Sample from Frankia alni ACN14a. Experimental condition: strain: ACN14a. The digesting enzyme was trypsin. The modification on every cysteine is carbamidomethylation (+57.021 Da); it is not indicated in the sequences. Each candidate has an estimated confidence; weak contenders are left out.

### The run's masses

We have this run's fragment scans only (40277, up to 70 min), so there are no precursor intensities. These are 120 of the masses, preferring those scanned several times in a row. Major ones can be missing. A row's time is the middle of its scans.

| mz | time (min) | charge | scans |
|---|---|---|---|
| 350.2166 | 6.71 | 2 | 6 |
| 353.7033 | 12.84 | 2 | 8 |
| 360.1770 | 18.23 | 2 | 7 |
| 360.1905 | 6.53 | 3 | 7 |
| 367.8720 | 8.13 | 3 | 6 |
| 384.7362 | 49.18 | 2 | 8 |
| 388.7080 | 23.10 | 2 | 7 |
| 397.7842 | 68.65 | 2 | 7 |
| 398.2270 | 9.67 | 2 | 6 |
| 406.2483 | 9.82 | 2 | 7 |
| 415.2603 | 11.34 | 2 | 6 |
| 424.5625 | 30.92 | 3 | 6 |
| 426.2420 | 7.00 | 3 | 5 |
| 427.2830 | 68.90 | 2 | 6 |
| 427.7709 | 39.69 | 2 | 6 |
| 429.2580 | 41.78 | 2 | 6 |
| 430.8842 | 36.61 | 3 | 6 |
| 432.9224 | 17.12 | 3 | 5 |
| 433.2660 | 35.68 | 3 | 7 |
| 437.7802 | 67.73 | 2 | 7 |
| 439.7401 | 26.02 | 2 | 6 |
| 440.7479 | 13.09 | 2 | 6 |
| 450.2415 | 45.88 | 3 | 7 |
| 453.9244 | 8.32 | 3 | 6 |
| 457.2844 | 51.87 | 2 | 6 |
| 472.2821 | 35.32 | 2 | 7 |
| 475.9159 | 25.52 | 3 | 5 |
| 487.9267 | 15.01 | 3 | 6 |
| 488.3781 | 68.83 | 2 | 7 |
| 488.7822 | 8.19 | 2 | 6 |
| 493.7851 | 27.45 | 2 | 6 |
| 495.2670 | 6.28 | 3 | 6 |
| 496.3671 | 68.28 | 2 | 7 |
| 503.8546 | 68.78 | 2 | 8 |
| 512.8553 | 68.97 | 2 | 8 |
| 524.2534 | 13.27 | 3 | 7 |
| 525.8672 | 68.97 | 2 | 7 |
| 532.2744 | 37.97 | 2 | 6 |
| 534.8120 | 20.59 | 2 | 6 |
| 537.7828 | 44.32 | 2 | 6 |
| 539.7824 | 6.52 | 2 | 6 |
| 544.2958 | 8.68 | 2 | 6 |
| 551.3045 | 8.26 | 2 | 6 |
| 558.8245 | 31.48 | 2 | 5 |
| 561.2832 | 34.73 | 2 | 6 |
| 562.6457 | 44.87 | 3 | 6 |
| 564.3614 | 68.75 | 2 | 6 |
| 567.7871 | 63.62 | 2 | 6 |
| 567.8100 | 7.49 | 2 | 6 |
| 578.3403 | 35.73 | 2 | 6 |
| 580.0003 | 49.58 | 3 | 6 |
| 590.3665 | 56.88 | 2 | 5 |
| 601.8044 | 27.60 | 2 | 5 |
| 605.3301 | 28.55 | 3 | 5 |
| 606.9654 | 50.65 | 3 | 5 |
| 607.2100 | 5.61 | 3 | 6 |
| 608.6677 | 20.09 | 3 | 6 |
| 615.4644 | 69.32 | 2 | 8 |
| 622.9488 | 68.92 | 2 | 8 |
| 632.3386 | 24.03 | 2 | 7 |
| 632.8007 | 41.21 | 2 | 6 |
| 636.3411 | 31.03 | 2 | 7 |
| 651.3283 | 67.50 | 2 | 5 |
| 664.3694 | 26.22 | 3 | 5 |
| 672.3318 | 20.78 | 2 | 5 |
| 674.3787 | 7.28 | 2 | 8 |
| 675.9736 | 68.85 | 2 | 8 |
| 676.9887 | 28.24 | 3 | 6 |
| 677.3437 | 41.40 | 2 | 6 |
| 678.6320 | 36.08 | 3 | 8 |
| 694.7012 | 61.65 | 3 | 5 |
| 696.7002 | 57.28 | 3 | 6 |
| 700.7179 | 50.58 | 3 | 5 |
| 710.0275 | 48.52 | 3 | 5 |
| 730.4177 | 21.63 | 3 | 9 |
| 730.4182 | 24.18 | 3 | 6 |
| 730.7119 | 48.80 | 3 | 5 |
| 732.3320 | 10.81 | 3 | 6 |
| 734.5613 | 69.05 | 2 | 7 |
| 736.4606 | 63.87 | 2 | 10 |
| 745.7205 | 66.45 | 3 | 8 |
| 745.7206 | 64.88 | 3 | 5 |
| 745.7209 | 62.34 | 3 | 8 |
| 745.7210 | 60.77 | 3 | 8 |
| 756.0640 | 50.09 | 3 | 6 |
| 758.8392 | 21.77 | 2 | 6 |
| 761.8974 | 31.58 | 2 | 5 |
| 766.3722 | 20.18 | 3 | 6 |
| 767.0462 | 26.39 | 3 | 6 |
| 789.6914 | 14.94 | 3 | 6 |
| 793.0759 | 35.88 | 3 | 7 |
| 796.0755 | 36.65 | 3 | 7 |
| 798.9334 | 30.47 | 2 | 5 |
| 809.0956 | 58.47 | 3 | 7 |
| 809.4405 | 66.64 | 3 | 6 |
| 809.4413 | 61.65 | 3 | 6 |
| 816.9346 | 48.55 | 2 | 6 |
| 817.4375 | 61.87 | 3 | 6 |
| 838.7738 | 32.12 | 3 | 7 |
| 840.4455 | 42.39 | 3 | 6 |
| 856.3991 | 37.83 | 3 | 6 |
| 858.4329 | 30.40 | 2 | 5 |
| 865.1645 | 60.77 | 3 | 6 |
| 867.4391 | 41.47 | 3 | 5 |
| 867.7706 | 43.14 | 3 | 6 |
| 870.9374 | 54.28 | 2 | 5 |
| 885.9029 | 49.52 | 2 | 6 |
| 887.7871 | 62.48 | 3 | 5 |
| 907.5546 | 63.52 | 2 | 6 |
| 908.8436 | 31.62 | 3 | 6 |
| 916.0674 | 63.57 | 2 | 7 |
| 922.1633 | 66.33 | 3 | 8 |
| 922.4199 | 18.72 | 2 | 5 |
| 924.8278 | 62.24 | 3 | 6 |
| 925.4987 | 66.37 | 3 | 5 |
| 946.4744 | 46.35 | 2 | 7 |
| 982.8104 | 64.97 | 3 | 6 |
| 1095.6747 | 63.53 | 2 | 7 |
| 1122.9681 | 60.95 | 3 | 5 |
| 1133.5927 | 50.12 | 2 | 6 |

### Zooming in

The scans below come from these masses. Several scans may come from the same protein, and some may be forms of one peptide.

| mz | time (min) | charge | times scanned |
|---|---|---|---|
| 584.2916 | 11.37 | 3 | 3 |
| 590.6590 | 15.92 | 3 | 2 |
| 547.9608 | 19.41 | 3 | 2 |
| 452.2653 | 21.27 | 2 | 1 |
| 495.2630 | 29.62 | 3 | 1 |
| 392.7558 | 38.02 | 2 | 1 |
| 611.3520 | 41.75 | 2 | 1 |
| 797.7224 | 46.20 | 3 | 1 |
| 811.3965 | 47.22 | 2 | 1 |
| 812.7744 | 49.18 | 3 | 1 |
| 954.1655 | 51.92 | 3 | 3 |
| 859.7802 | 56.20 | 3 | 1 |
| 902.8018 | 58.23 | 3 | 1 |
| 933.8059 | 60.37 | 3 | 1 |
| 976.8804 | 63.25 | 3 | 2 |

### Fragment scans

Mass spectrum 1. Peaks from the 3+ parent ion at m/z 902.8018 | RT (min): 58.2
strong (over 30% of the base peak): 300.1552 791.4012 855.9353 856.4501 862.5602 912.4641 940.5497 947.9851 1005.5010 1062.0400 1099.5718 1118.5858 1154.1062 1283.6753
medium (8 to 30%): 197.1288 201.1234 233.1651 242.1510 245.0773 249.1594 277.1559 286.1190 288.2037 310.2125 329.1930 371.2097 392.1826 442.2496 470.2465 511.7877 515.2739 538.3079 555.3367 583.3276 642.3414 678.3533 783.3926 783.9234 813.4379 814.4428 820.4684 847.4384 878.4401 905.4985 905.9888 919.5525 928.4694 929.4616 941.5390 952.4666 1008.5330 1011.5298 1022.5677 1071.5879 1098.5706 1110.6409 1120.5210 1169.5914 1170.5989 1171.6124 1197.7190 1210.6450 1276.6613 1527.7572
Putative IDs: none found

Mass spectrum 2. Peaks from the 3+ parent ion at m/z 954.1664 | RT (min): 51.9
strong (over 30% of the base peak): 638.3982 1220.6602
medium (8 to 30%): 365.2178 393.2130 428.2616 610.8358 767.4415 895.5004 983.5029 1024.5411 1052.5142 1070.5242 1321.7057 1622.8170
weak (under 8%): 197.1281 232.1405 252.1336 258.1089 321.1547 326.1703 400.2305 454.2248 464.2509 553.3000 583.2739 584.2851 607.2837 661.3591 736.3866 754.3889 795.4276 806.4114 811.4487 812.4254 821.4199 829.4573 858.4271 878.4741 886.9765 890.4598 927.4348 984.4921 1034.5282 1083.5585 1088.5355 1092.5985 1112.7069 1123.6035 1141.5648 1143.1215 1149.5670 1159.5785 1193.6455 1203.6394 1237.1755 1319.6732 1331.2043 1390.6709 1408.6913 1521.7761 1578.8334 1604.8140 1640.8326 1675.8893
Putative IDs:
- EPALAPHIGDSPPGSLTPVEQEPLPVGR [very likely, 90%]
Protein: Uncharacterized protein (FRAAL6028, Q0RD22)
Assigned peaks: y11 = 1220.66; y6 = 638.40; y9 = 1024.54; b11-H2O = 1070.52; y11++ = 610.84; y4 = 428.26; y12 = 1321.71; y8 = 895.50; y7 = 767.44; b4-H2O = 393.21; b17-H2O = 1622.82; b20++ = 983.50; y10 = 1123.60; b11 = 1088.54; y17++ = 886.98; b5-H2O = 464.25; PV internal = 197.13; y2 = 232.14; b16-H2O = 1521.78; b17 = 1640.83; PVEQE internal = 583.27; b15-H2O = 1408.69; y12++ = 661.36; PVE internal = 326.17; b8-H2O = 811.45; PPG internal = 252.13; y16 = 1675.89; y8-NH3 = 878.47; b8 = 829.46; y10-H2O++ = 553.30; EQ internal = 258.11; y11-NH3 = 1203.64; PHIGDS internal = 607.28

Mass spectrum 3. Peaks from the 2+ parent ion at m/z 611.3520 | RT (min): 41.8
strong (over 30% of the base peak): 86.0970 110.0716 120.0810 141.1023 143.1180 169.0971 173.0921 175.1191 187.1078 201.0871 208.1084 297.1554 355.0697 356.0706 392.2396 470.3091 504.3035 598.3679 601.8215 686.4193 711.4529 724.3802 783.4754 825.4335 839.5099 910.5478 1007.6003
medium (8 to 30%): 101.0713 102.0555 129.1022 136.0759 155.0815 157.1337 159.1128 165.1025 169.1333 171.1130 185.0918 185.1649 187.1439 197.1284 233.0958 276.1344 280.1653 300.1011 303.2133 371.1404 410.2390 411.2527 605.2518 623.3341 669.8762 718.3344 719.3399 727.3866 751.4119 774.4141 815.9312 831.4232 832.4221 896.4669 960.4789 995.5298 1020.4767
Putative IDs:
- DVPAQLQPVVR [near certain, 99%]
Protein: non-specific serine/threonine protein kinase (FRAAL1023, Q0RRX7)
Assigned peaks: y1 = 175.12; imm L/I = 86.10; y4 = 470.31; y9++ = 504.30; PAQ internal = 297.16; a2 = 187.11; y6 = 711.45; y7 = 839.51; y5 = 598.37; y8 = 910.55; y9 = 1007.60; imm Q = 101.07; b8-NH3 = 832.42; PAQL internal = 410.24
Probably co-isolated: QPVATTMAFVR, charge 2, m/z 610.83; its peaks: y5 = 623.33; y6 = 724.38; y7 = 825.43; y8 = 896.47; y9 = 995.53

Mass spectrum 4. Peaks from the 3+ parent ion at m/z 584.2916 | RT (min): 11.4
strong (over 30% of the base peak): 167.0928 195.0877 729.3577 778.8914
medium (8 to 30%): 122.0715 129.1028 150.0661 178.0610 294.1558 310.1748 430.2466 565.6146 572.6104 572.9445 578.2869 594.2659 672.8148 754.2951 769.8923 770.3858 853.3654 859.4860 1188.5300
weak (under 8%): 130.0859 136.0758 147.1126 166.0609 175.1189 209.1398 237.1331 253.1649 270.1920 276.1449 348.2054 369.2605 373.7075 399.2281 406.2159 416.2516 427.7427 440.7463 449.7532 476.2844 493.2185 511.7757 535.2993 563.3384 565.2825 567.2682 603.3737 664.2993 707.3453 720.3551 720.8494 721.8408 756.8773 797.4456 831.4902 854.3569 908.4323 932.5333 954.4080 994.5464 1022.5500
Putative IDs: no peptide assigned

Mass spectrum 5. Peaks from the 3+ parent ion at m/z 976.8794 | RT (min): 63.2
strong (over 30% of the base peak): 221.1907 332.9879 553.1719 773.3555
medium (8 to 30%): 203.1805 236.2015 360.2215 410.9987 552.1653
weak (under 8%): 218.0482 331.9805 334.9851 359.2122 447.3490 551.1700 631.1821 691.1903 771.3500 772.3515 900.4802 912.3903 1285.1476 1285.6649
Putative IDs: unassigned

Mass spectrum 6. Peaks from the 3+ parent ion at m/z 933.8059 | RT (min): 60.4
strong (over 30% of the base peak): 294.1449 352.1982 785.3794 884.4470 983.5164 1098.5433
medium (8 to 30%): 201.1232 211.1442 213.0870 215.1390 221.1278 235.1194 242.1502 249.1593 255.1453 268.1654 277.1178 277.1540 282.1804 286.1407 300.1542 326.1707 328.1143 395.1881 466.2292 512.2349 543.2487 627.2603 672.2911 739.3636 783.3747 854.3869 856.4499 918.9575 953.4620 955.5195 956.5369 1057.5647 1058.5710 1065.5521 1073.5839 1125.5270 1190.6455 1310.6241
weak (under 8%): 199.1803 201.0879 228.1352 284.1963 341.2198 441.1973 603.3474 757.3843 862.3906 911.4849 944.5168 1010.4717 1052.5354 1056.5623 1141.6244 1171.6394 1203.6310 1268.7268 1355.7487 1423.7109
Putative IDs:
- VRGDDELVVDPDLADNLVDGLLATFQ [near certain, 99%]
Protein: Uncharacterized protein (FRAAL6028, Q0RD22)
Assigned peaks: b10 = 1098.54; b9 = 983.52; b8 = 884.45; y2 = 294.14; b7 = 785.38; b12 = 1310.62; b6 = 672.29; PDLAD internal = 512.23; DP internal = 213.09; a9 = 955.52; b17++ = 918.96; a8 = 856.45; b14-NH3++ = 739.36; DPD internal = 328.11; DGL internal = 286.14; b5 = 543.25; y2-NH3 = 277.12; PDL internal = 326.17; y3 = 395.19; y11 = 1190.65; y4 = 466.23; DLA internal = 300.15; b13 = 1423.71; GLL internal = 284.20; NL internal = 228.14; DPDL internal = 441.20; a7 = 757.38

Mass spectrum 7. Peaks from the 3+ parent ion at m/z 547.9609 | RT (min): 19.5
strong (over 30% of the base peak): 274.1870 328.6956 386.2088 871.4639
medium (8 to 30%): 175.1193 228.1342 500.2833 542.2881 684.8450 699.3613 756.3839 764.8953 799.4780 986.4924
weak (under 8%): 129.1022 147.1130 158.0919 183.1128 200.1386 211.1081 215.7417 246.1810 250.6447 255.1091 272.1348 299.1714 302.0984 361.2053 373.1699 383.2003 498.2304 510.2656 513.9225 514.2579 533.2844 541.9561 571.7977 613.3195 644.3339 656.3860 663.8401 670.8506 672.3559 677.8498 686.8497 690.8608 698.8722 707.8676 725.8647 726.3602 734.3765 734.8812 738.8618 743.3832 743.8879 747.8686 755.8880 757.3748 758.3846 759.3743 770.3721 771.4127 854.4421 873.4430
Putative IDs:
- INATTVRDDRPEVR [near certain, 99%]
Protein: Large ribosomal subunit protein uL30 (rpmD, Q0RRQ3)
Assigned peaks: y6++ = 386.21; b8 = 871.46; y5++ = 328.70; y2 = 274.19; y13-NH3++ = 756.38; b12++ = 684.85; y13++ = 764.90; y12-NH3++ = 699.36; y4 = 500.28; y1 = 175.12; b2 = 228.13; prec-NH3+++ = 542.29; b9 = 986.49; DRPE internal = 498.23; y11-NH3++ = 663.84; y13+++ = 510.27; y12++ = 707.87; y13-H2O++ = 755.89; y10-NH3++ = 613.32; y1-NH3 = 158.09; b10++ = 571.80; y5 = 656.39; prec-H2O+++ = 541.96; b13++ = 734.38; y11++ = 672.36; y12-H2O++ = 698.87; b3 = 299.17; y4++ = 250.64; y6 = 771.41; b2-NH3 = 211.11; a2 = 200.14; RD internal = 272.13; b8-NH3 = 854.44; b13-NH3++ = 725.86

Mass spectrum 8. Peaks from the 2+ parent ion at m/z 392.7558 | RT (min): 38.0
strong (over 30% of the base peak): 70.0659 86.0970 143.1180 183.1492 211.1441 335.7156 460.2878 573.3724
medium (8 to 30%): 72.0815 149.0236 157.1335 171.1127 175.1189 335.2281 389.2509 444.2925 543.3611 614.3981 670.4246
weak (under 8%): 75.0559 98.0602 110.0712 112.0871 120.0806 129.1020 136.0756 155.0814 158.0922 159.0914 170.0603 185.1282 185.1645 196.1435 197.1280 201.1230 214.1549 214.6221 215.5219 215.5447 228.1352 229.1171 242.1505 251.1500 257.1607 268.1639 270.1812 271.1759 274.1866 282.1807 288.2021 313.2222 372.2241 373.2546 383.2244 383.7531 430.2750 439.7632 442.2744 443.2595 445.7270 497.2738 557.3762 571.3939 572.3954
Putative IDs:
- GIGLAVVR [near certain, 99%]
Protein: 3-oxoacyl-[acyl-carrier-protein] reductase (fabG, Q0RS00)
Assigned peaks: imm L/I = 86.10; a2 = 143.12; y1 = 175.12; y4 = 444.29; y6 = 614.40; b2 = 171.11; imm V = 72.08; GLA internal = 242.15; prec-H2O++ = 383.75; b3 = 228.14; y1-NH3 = 158.09; y3 = 373.25; y5 = 557.38; imm R-NH3 = 112.09; y2 = 274.19; AVV internal = 270.18; y2-NH3 = 257.16
Probably co-isolated: LPLATLR, charge 2, m/z 392.26; its peaks: b2 = 211.14; y2 = 288.20; y3 = 389.25; y4 = 460.29; y5 = 573.37; y6 = 670.42

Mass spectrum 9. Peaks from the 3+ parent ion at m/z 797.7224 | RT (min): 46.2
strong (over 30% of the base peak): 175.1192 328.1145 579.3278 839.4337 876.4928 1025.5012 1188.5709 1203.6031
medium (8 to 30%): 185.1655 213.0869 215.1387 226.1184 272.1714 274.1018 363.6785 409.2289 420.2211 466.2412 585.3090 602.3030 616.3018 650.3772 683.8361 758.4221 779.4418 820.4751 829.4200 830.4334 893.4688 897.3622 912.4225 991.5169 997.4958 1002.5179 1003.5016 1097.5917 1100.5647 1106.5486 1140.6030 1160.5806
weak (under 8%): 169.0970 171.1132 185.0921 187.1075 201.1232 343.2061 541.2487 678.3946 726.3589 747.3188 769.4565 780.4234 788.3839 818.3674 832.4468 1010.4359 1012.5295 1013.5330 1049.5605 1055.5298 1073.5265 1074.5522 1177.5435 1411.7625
Putative IDs:
- DAPGGTRGEALYPDDPTVIGAYR [near certain, 99%]
Protein: non-specific serine/threonine protein kinase (FRAAL1023, Q0RRX7)
Assigned peaks: y8 = 876.49; y11 = 1203.60; b11 = 1025.50; b12 = 1188.57; y5 = 579.33; y1 = 175.12; PDD internal = 328.11; y4 = 466.24; y11++ = 602.30; b10 = 912.42; y9 = 991.52; y10 = 1106.55; y18++ = 997.50; PD internal = 213.09; y7 = 779.44; APG internal = 226.12; y12++ = 683.84; y6 = 678.39; AP internal = 169.10; IG internal = 171.11; TV internal = 201.12; PD-CO internal = 185.09

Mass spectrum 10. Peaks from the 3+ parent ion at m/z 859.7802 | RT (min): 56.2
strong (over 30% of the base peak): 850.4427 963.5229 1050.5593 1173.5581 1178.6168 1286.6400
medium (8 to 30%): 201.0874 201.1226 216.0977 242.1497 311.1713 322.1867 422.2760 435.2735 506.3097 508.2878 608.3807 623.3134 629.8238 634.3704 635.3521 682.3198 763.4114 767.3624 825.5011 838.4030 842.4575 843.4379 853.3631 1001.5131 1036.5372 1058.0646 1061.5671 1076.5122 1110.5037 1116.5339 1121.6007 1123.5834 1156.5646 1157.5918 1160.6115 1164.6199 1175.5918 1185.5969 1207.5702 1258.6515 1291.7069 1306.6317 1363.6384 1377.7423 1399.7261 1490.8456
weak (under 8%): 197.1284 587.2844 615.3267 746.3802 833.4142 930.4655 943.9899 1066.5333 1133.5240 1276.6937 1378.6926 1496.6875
Putative IDs:
- GLYSGTIHTADGILGASLSQEALFR [near certain, 99%]
Protein: Acyl-CoA thioesterase (FRAAL4767, Q0RGH9)
Assigned peaks: y7 = 850.44; y11 = 1178.62; y9 = 1050.56; b13 = 1286.64; y8 = 963.52; b12 = 1173.56; y6 = 763.41; y4 = 506.31; y12 = 1291.71; y5 = 635.35; y10 = 1121.60; y2 = 322.19; y3 = 435.27; b11 = 1116.53; b10 = 1001.51; b14 = 1399.73; y11-H2O = 1160.61; SQ internal = 216.10; SL internal = 201.12; EA internal = 201.09; LGA internal = 242.15; a13 = 1258.65; b9 = 930.47; b12++ = 587.28; y7-NH3 = 833.41; y6-NH3 = 746.38

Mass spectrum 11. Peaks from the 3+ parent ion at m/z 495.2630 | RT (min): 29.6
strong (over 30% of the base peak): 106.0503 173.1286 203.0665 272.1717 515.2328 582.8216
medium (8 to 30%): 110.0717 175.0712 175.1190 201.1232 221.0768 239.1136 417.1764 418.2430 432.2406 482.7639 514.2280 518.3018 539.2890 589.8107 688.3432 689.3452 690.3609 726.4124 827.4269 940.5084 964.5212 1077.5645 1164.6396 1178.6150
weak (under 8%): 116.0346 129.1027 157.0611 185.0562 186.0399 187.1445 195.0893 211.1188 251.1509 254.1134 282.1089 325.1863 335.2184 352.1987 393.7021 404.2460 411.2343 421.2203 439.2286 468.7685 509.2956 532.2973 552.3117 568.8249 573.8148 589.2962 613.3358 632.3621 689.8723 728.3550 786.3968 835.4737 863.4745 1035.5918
Putative IDs:
- TVTHLVRVEEVDS [near certain, 99%]
Protein: Large ribosomal subunit protein uL30 (rpmD, Q0RRQ3)
Assigned peaks: y1 = 106.05; a2 = 173.13; b10++ = 582.82; y2-H2O = 203.07; b2 = 201.12; y2 = 221.08; TH internal = 239.11; b9++ = 518.30; imm H = 110.07; b10 = 1164.64; b12++ = 689.87; b7++ = 404.25; b4 = 439.23; THL internal = 352.20; b5 = 552.31; b11++ = 632.36; b10-H2O++ = 573.81; b9 = 1035.59; b9-H2O++ = 509.30; HL internal = 251.15; a4 = 411.23; TH-CO internal = 211.12; b4-H2O = 421.22

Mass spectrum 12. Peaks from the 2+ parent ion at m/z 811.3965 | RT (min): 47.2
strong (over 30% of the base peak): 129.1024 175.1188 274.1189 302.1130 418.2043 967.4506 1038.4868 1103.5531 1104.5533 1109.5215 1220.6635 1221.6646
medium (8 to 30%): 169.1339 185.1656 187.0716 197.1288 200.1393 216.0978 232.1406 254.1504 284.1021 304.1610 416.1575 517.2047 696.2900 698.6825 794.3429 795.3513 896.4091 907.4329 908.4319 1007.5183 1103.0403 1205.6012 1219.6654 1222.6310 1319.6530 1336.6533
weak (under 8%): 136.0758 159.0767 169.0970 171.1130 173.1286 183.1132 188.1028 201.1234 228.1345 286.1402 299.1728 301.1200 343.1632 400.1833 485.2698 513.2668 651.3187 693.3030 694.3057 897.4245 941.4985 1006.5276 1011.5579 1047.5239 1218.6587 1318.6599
Putative IDs:
- DAVGGLAAATVYDGEGR [near certain, 99%]
Protein: Acyl-CoA thioesterase-like N-terminal HotDog domain-containing protein (FRAAL3459, Q0RK56)
Assigned peaks: y11 = 1109.52; y10 = 1038.49; y9 = 967.45; y1 = 175.12; y4 = 418.20; y8 = 896.41; y6 = 696.29; y14 = 1336.65; b2 = 187.07; y2 = 232.14; b5 = 400.18; imm Y = 136.08; GGLA internal = 299.17; b4 = 343.16; b3 = 286.14; a2 = 159.08; AVG internal = 228.13; b6 = 513.27; a6 = 485.27

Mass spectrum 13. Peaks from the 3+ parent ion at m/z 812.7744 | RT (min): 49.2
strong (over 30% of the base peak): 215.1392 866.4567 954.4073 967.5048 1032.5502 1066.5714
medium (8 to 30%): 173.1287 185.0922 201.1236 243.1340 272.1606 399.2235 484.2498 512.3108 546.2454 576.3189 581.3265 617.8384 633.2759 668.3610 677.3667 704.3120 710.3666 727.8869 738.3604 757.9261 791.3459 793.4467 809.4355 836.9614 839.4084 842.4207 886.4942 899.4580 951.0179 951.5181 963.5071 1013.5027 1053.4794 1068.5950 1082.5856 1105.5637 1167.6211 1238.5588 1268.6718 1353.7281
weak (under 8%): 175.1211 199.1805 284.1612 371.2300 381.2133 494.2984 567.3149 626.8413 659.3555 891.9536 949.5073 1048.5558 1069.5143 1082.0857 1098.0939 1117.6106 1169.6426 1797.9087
Putative IDs:
- SLAVYEVSAGGPAGRPYTVATVIR as its M+2 isotope [very likely, 90%]
Protein: Acyl-CoA thioesterase-like N-terminal HotDog domain-containing protein (FRAAL3459, Q0RK56)
Assigned peaks: y20++ = 1032.55; y17++ = 836.96; b3 = 272.16; b2 = 201.12; y19++ isotope = 951.52; y18++ = 886.49; a2 = 173.13; y19++ = 951.02; y15++ = 757.93; y21++ isotope = 1082.59; y16++ = 793.45; y21++ = 1082.09; y22++ = 1117.61; y1 = 175.12; b4 = 371.23

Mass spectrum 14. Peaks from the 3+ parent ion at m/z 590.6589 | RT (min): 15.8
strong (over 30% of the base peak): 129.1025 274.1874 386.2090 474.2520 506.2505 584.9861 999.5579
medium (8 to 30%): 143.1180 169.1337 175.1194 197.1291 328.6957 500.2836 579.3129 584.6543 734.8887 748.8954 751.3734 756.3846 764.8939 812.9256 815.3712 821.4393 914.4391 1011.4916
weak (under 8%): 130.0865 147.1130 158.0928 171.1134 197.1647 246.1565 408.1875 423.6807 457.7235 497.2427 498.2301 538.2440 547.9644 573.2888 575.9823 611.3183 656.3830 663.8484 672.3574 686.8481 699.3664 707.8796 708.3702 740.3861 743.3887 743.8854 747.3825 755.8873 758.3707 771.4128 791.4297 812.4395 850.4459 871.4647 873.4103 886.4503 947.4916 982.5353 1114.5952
Against scan 7, the neutral mass is about 128.09 Da heavier. The peaks in common include scan 7's y4, y5, y5++, y6, y6++, y11++, y12++ and y13++. Moved by the same mass, divided by the ion's charge: scan 7's b8 to 999.56 (b9 here), b9 to 1114.60 (b10 here), b12++ to 748.90 (b13++ here).
Putative IDs:
- KINATTVRDDRPEVR [near certain, 99%]
Protein: Large ribosomal subunit protein uL30 (rpmD, Q0RRQ3)
Assigned peaks: y6++ = 386.21; prec-NH3+++ = 584.99; b9 = 999.56; y2 = 274.19; y13++ = 764.89; y13-NH3++ = 756.38; y5++ = 328.70; b13++ = 748.90; y4 = 500.28; y1 = 175.12; prec-H2O+++ = 584.65; y14++ = 821.44; y14-NH3++ = 812.93; y13-H2O++ = 755.89; y5 = 656.38; y6 = 771.41; DRPE internal = 498.23; y12++ = 707.88; y11++ = 672.36; y14-H2O++ = 812.44; y12-NH3++ = 699.37; b9-NH3 = 982.54; b13-NH3++ = 740.39; y11-NH3++ = 663.85; y14+++ = 547.96; b10 = 1114.60; y1-NH3 = 158.09
Probably co-isolated: GIPVGM[Oxidation]HPTEK, charge 2, m/z 591.30; its peaks: y1 = 147.11; b2 = 171.11; y5 = 611.32; y7 = 815.37; y8 = 914.44; y9 = 1011.49

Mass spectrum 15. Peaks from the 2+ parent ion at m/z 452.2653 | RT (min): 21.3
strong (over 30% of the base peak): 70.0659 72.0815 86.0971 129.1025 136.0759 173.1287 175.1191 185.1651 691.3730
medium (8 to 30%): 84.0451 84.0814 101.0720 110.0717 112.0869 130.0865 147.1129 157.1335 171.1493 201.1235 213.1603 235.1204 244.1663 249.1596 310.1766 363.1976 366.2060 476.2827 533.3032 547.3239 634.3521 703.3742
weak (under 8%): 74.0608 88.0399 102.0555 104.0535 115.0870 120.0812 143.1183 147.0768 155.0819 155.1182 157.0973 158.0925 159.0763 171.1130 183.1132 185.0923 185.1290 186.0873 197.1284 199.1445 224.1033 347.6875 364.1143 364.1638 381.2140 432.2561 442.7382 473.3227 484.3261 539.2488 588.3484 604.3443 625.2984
Putative IDs:
- LVSATSAVR [near certain, 99%]
Protein: Chromosome partition protein Smc (smc, Q0RDN8)
Assigned peaks: imm L/I = 86.10; a2 = 185.17; imm V = 72.08; y7 = 691.37; y1 = 175.12; b2 = 213.16; y5 = 533.30; imm R-NH3 = 112.09; y6 = 604.34; imm T = 74.06; y1-NH3 = 158.09; y4 = 432.26

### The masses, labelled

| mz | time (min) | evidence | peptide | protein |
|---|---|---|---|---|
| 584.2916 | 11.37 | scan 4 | unknown | - |
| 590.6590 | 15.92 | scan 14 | KINATTVRDDRPEVR | rpmD |
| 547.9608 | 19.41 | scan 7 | INATTVRDDRPEVR | rpmD |
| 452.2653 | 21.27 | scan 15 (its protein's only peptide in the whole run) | LVSATSAVR | smc (rests on one peptide) |
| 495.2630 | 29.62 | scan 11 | TVTHLVRVEEVDS | rpmD |
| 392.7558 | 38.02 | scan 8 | GIGLAVVR | fabG |
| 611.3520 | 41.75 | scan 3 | DVPAQLQPVVR | non-specific serine/threonine protein kinase (Q0RRX7) |
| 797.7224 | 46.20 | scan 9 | DAPGGTRGEALYPDDPTVIGAYR | non-specific serine/threonine protein kinase (Q0RRX7) |
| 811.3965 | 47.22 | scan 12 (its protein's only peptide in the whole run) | DAVGGLAAATVYDGEGR | Acyl-CoA thioesterase-like N-terminal HotDog domain-containing protein (Q0RK56) (rests on one peptide) |
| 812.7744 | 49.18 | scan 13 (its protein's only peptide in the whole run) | SLAVYEVSAGGPAGRPYTVATVIR as its M+2 isotope | Acyl-CoA thioesterase-like N-terminal HotDog domain-containing protein (Q0RK56) (rests on one peptide) |
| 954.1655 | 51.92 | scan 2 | EPALAPHIGDSPPGSLTPVEQEPLPVGR | Uncharacterized protein (Q0RD22) |
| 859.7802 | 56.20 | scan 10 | GLYSGTIHTADGILGASLSQEALFR | Acyl-CoA thioesterase (Q0RGH9) |
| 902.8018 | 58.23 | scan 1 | unknown | - |
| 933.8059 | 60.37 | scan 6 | VRGDDELVVDPDLADNLVDGLLATFQ | Uncharacterized protein (Q0RD22) |
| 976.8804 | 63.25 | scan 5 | unknown | - |

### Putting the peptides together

- Scans 2 and 6: 2 peptides of Uncharacterized protein (FRAAL6028, Q0RD22). These scans cover residues 36-63 and 135-160 of its 160 residues.
- Scans 3 and 9: 2 peptides of non-specific serine/threonine protein kinase (FRAAL1023, Q0RRX7). These scans cover residues 9-31 and 249-259 of its 731 residues.
- Scans 7, 11 and 14: 3 peptides of Large ribosomal subunit protein uL30 (rpmD, Q0RRQ3). These scans cover residues 30-44 and 49-61 of its 61 residues.
- Scans 12 and 13: 2 peptides of Acyl-CoA thioesterase-like N-terminal HotDog domain-containing protein (FRAAL3459, Q0RK56). These scans cover residues 109-125 and 275-298 of its 300 residues.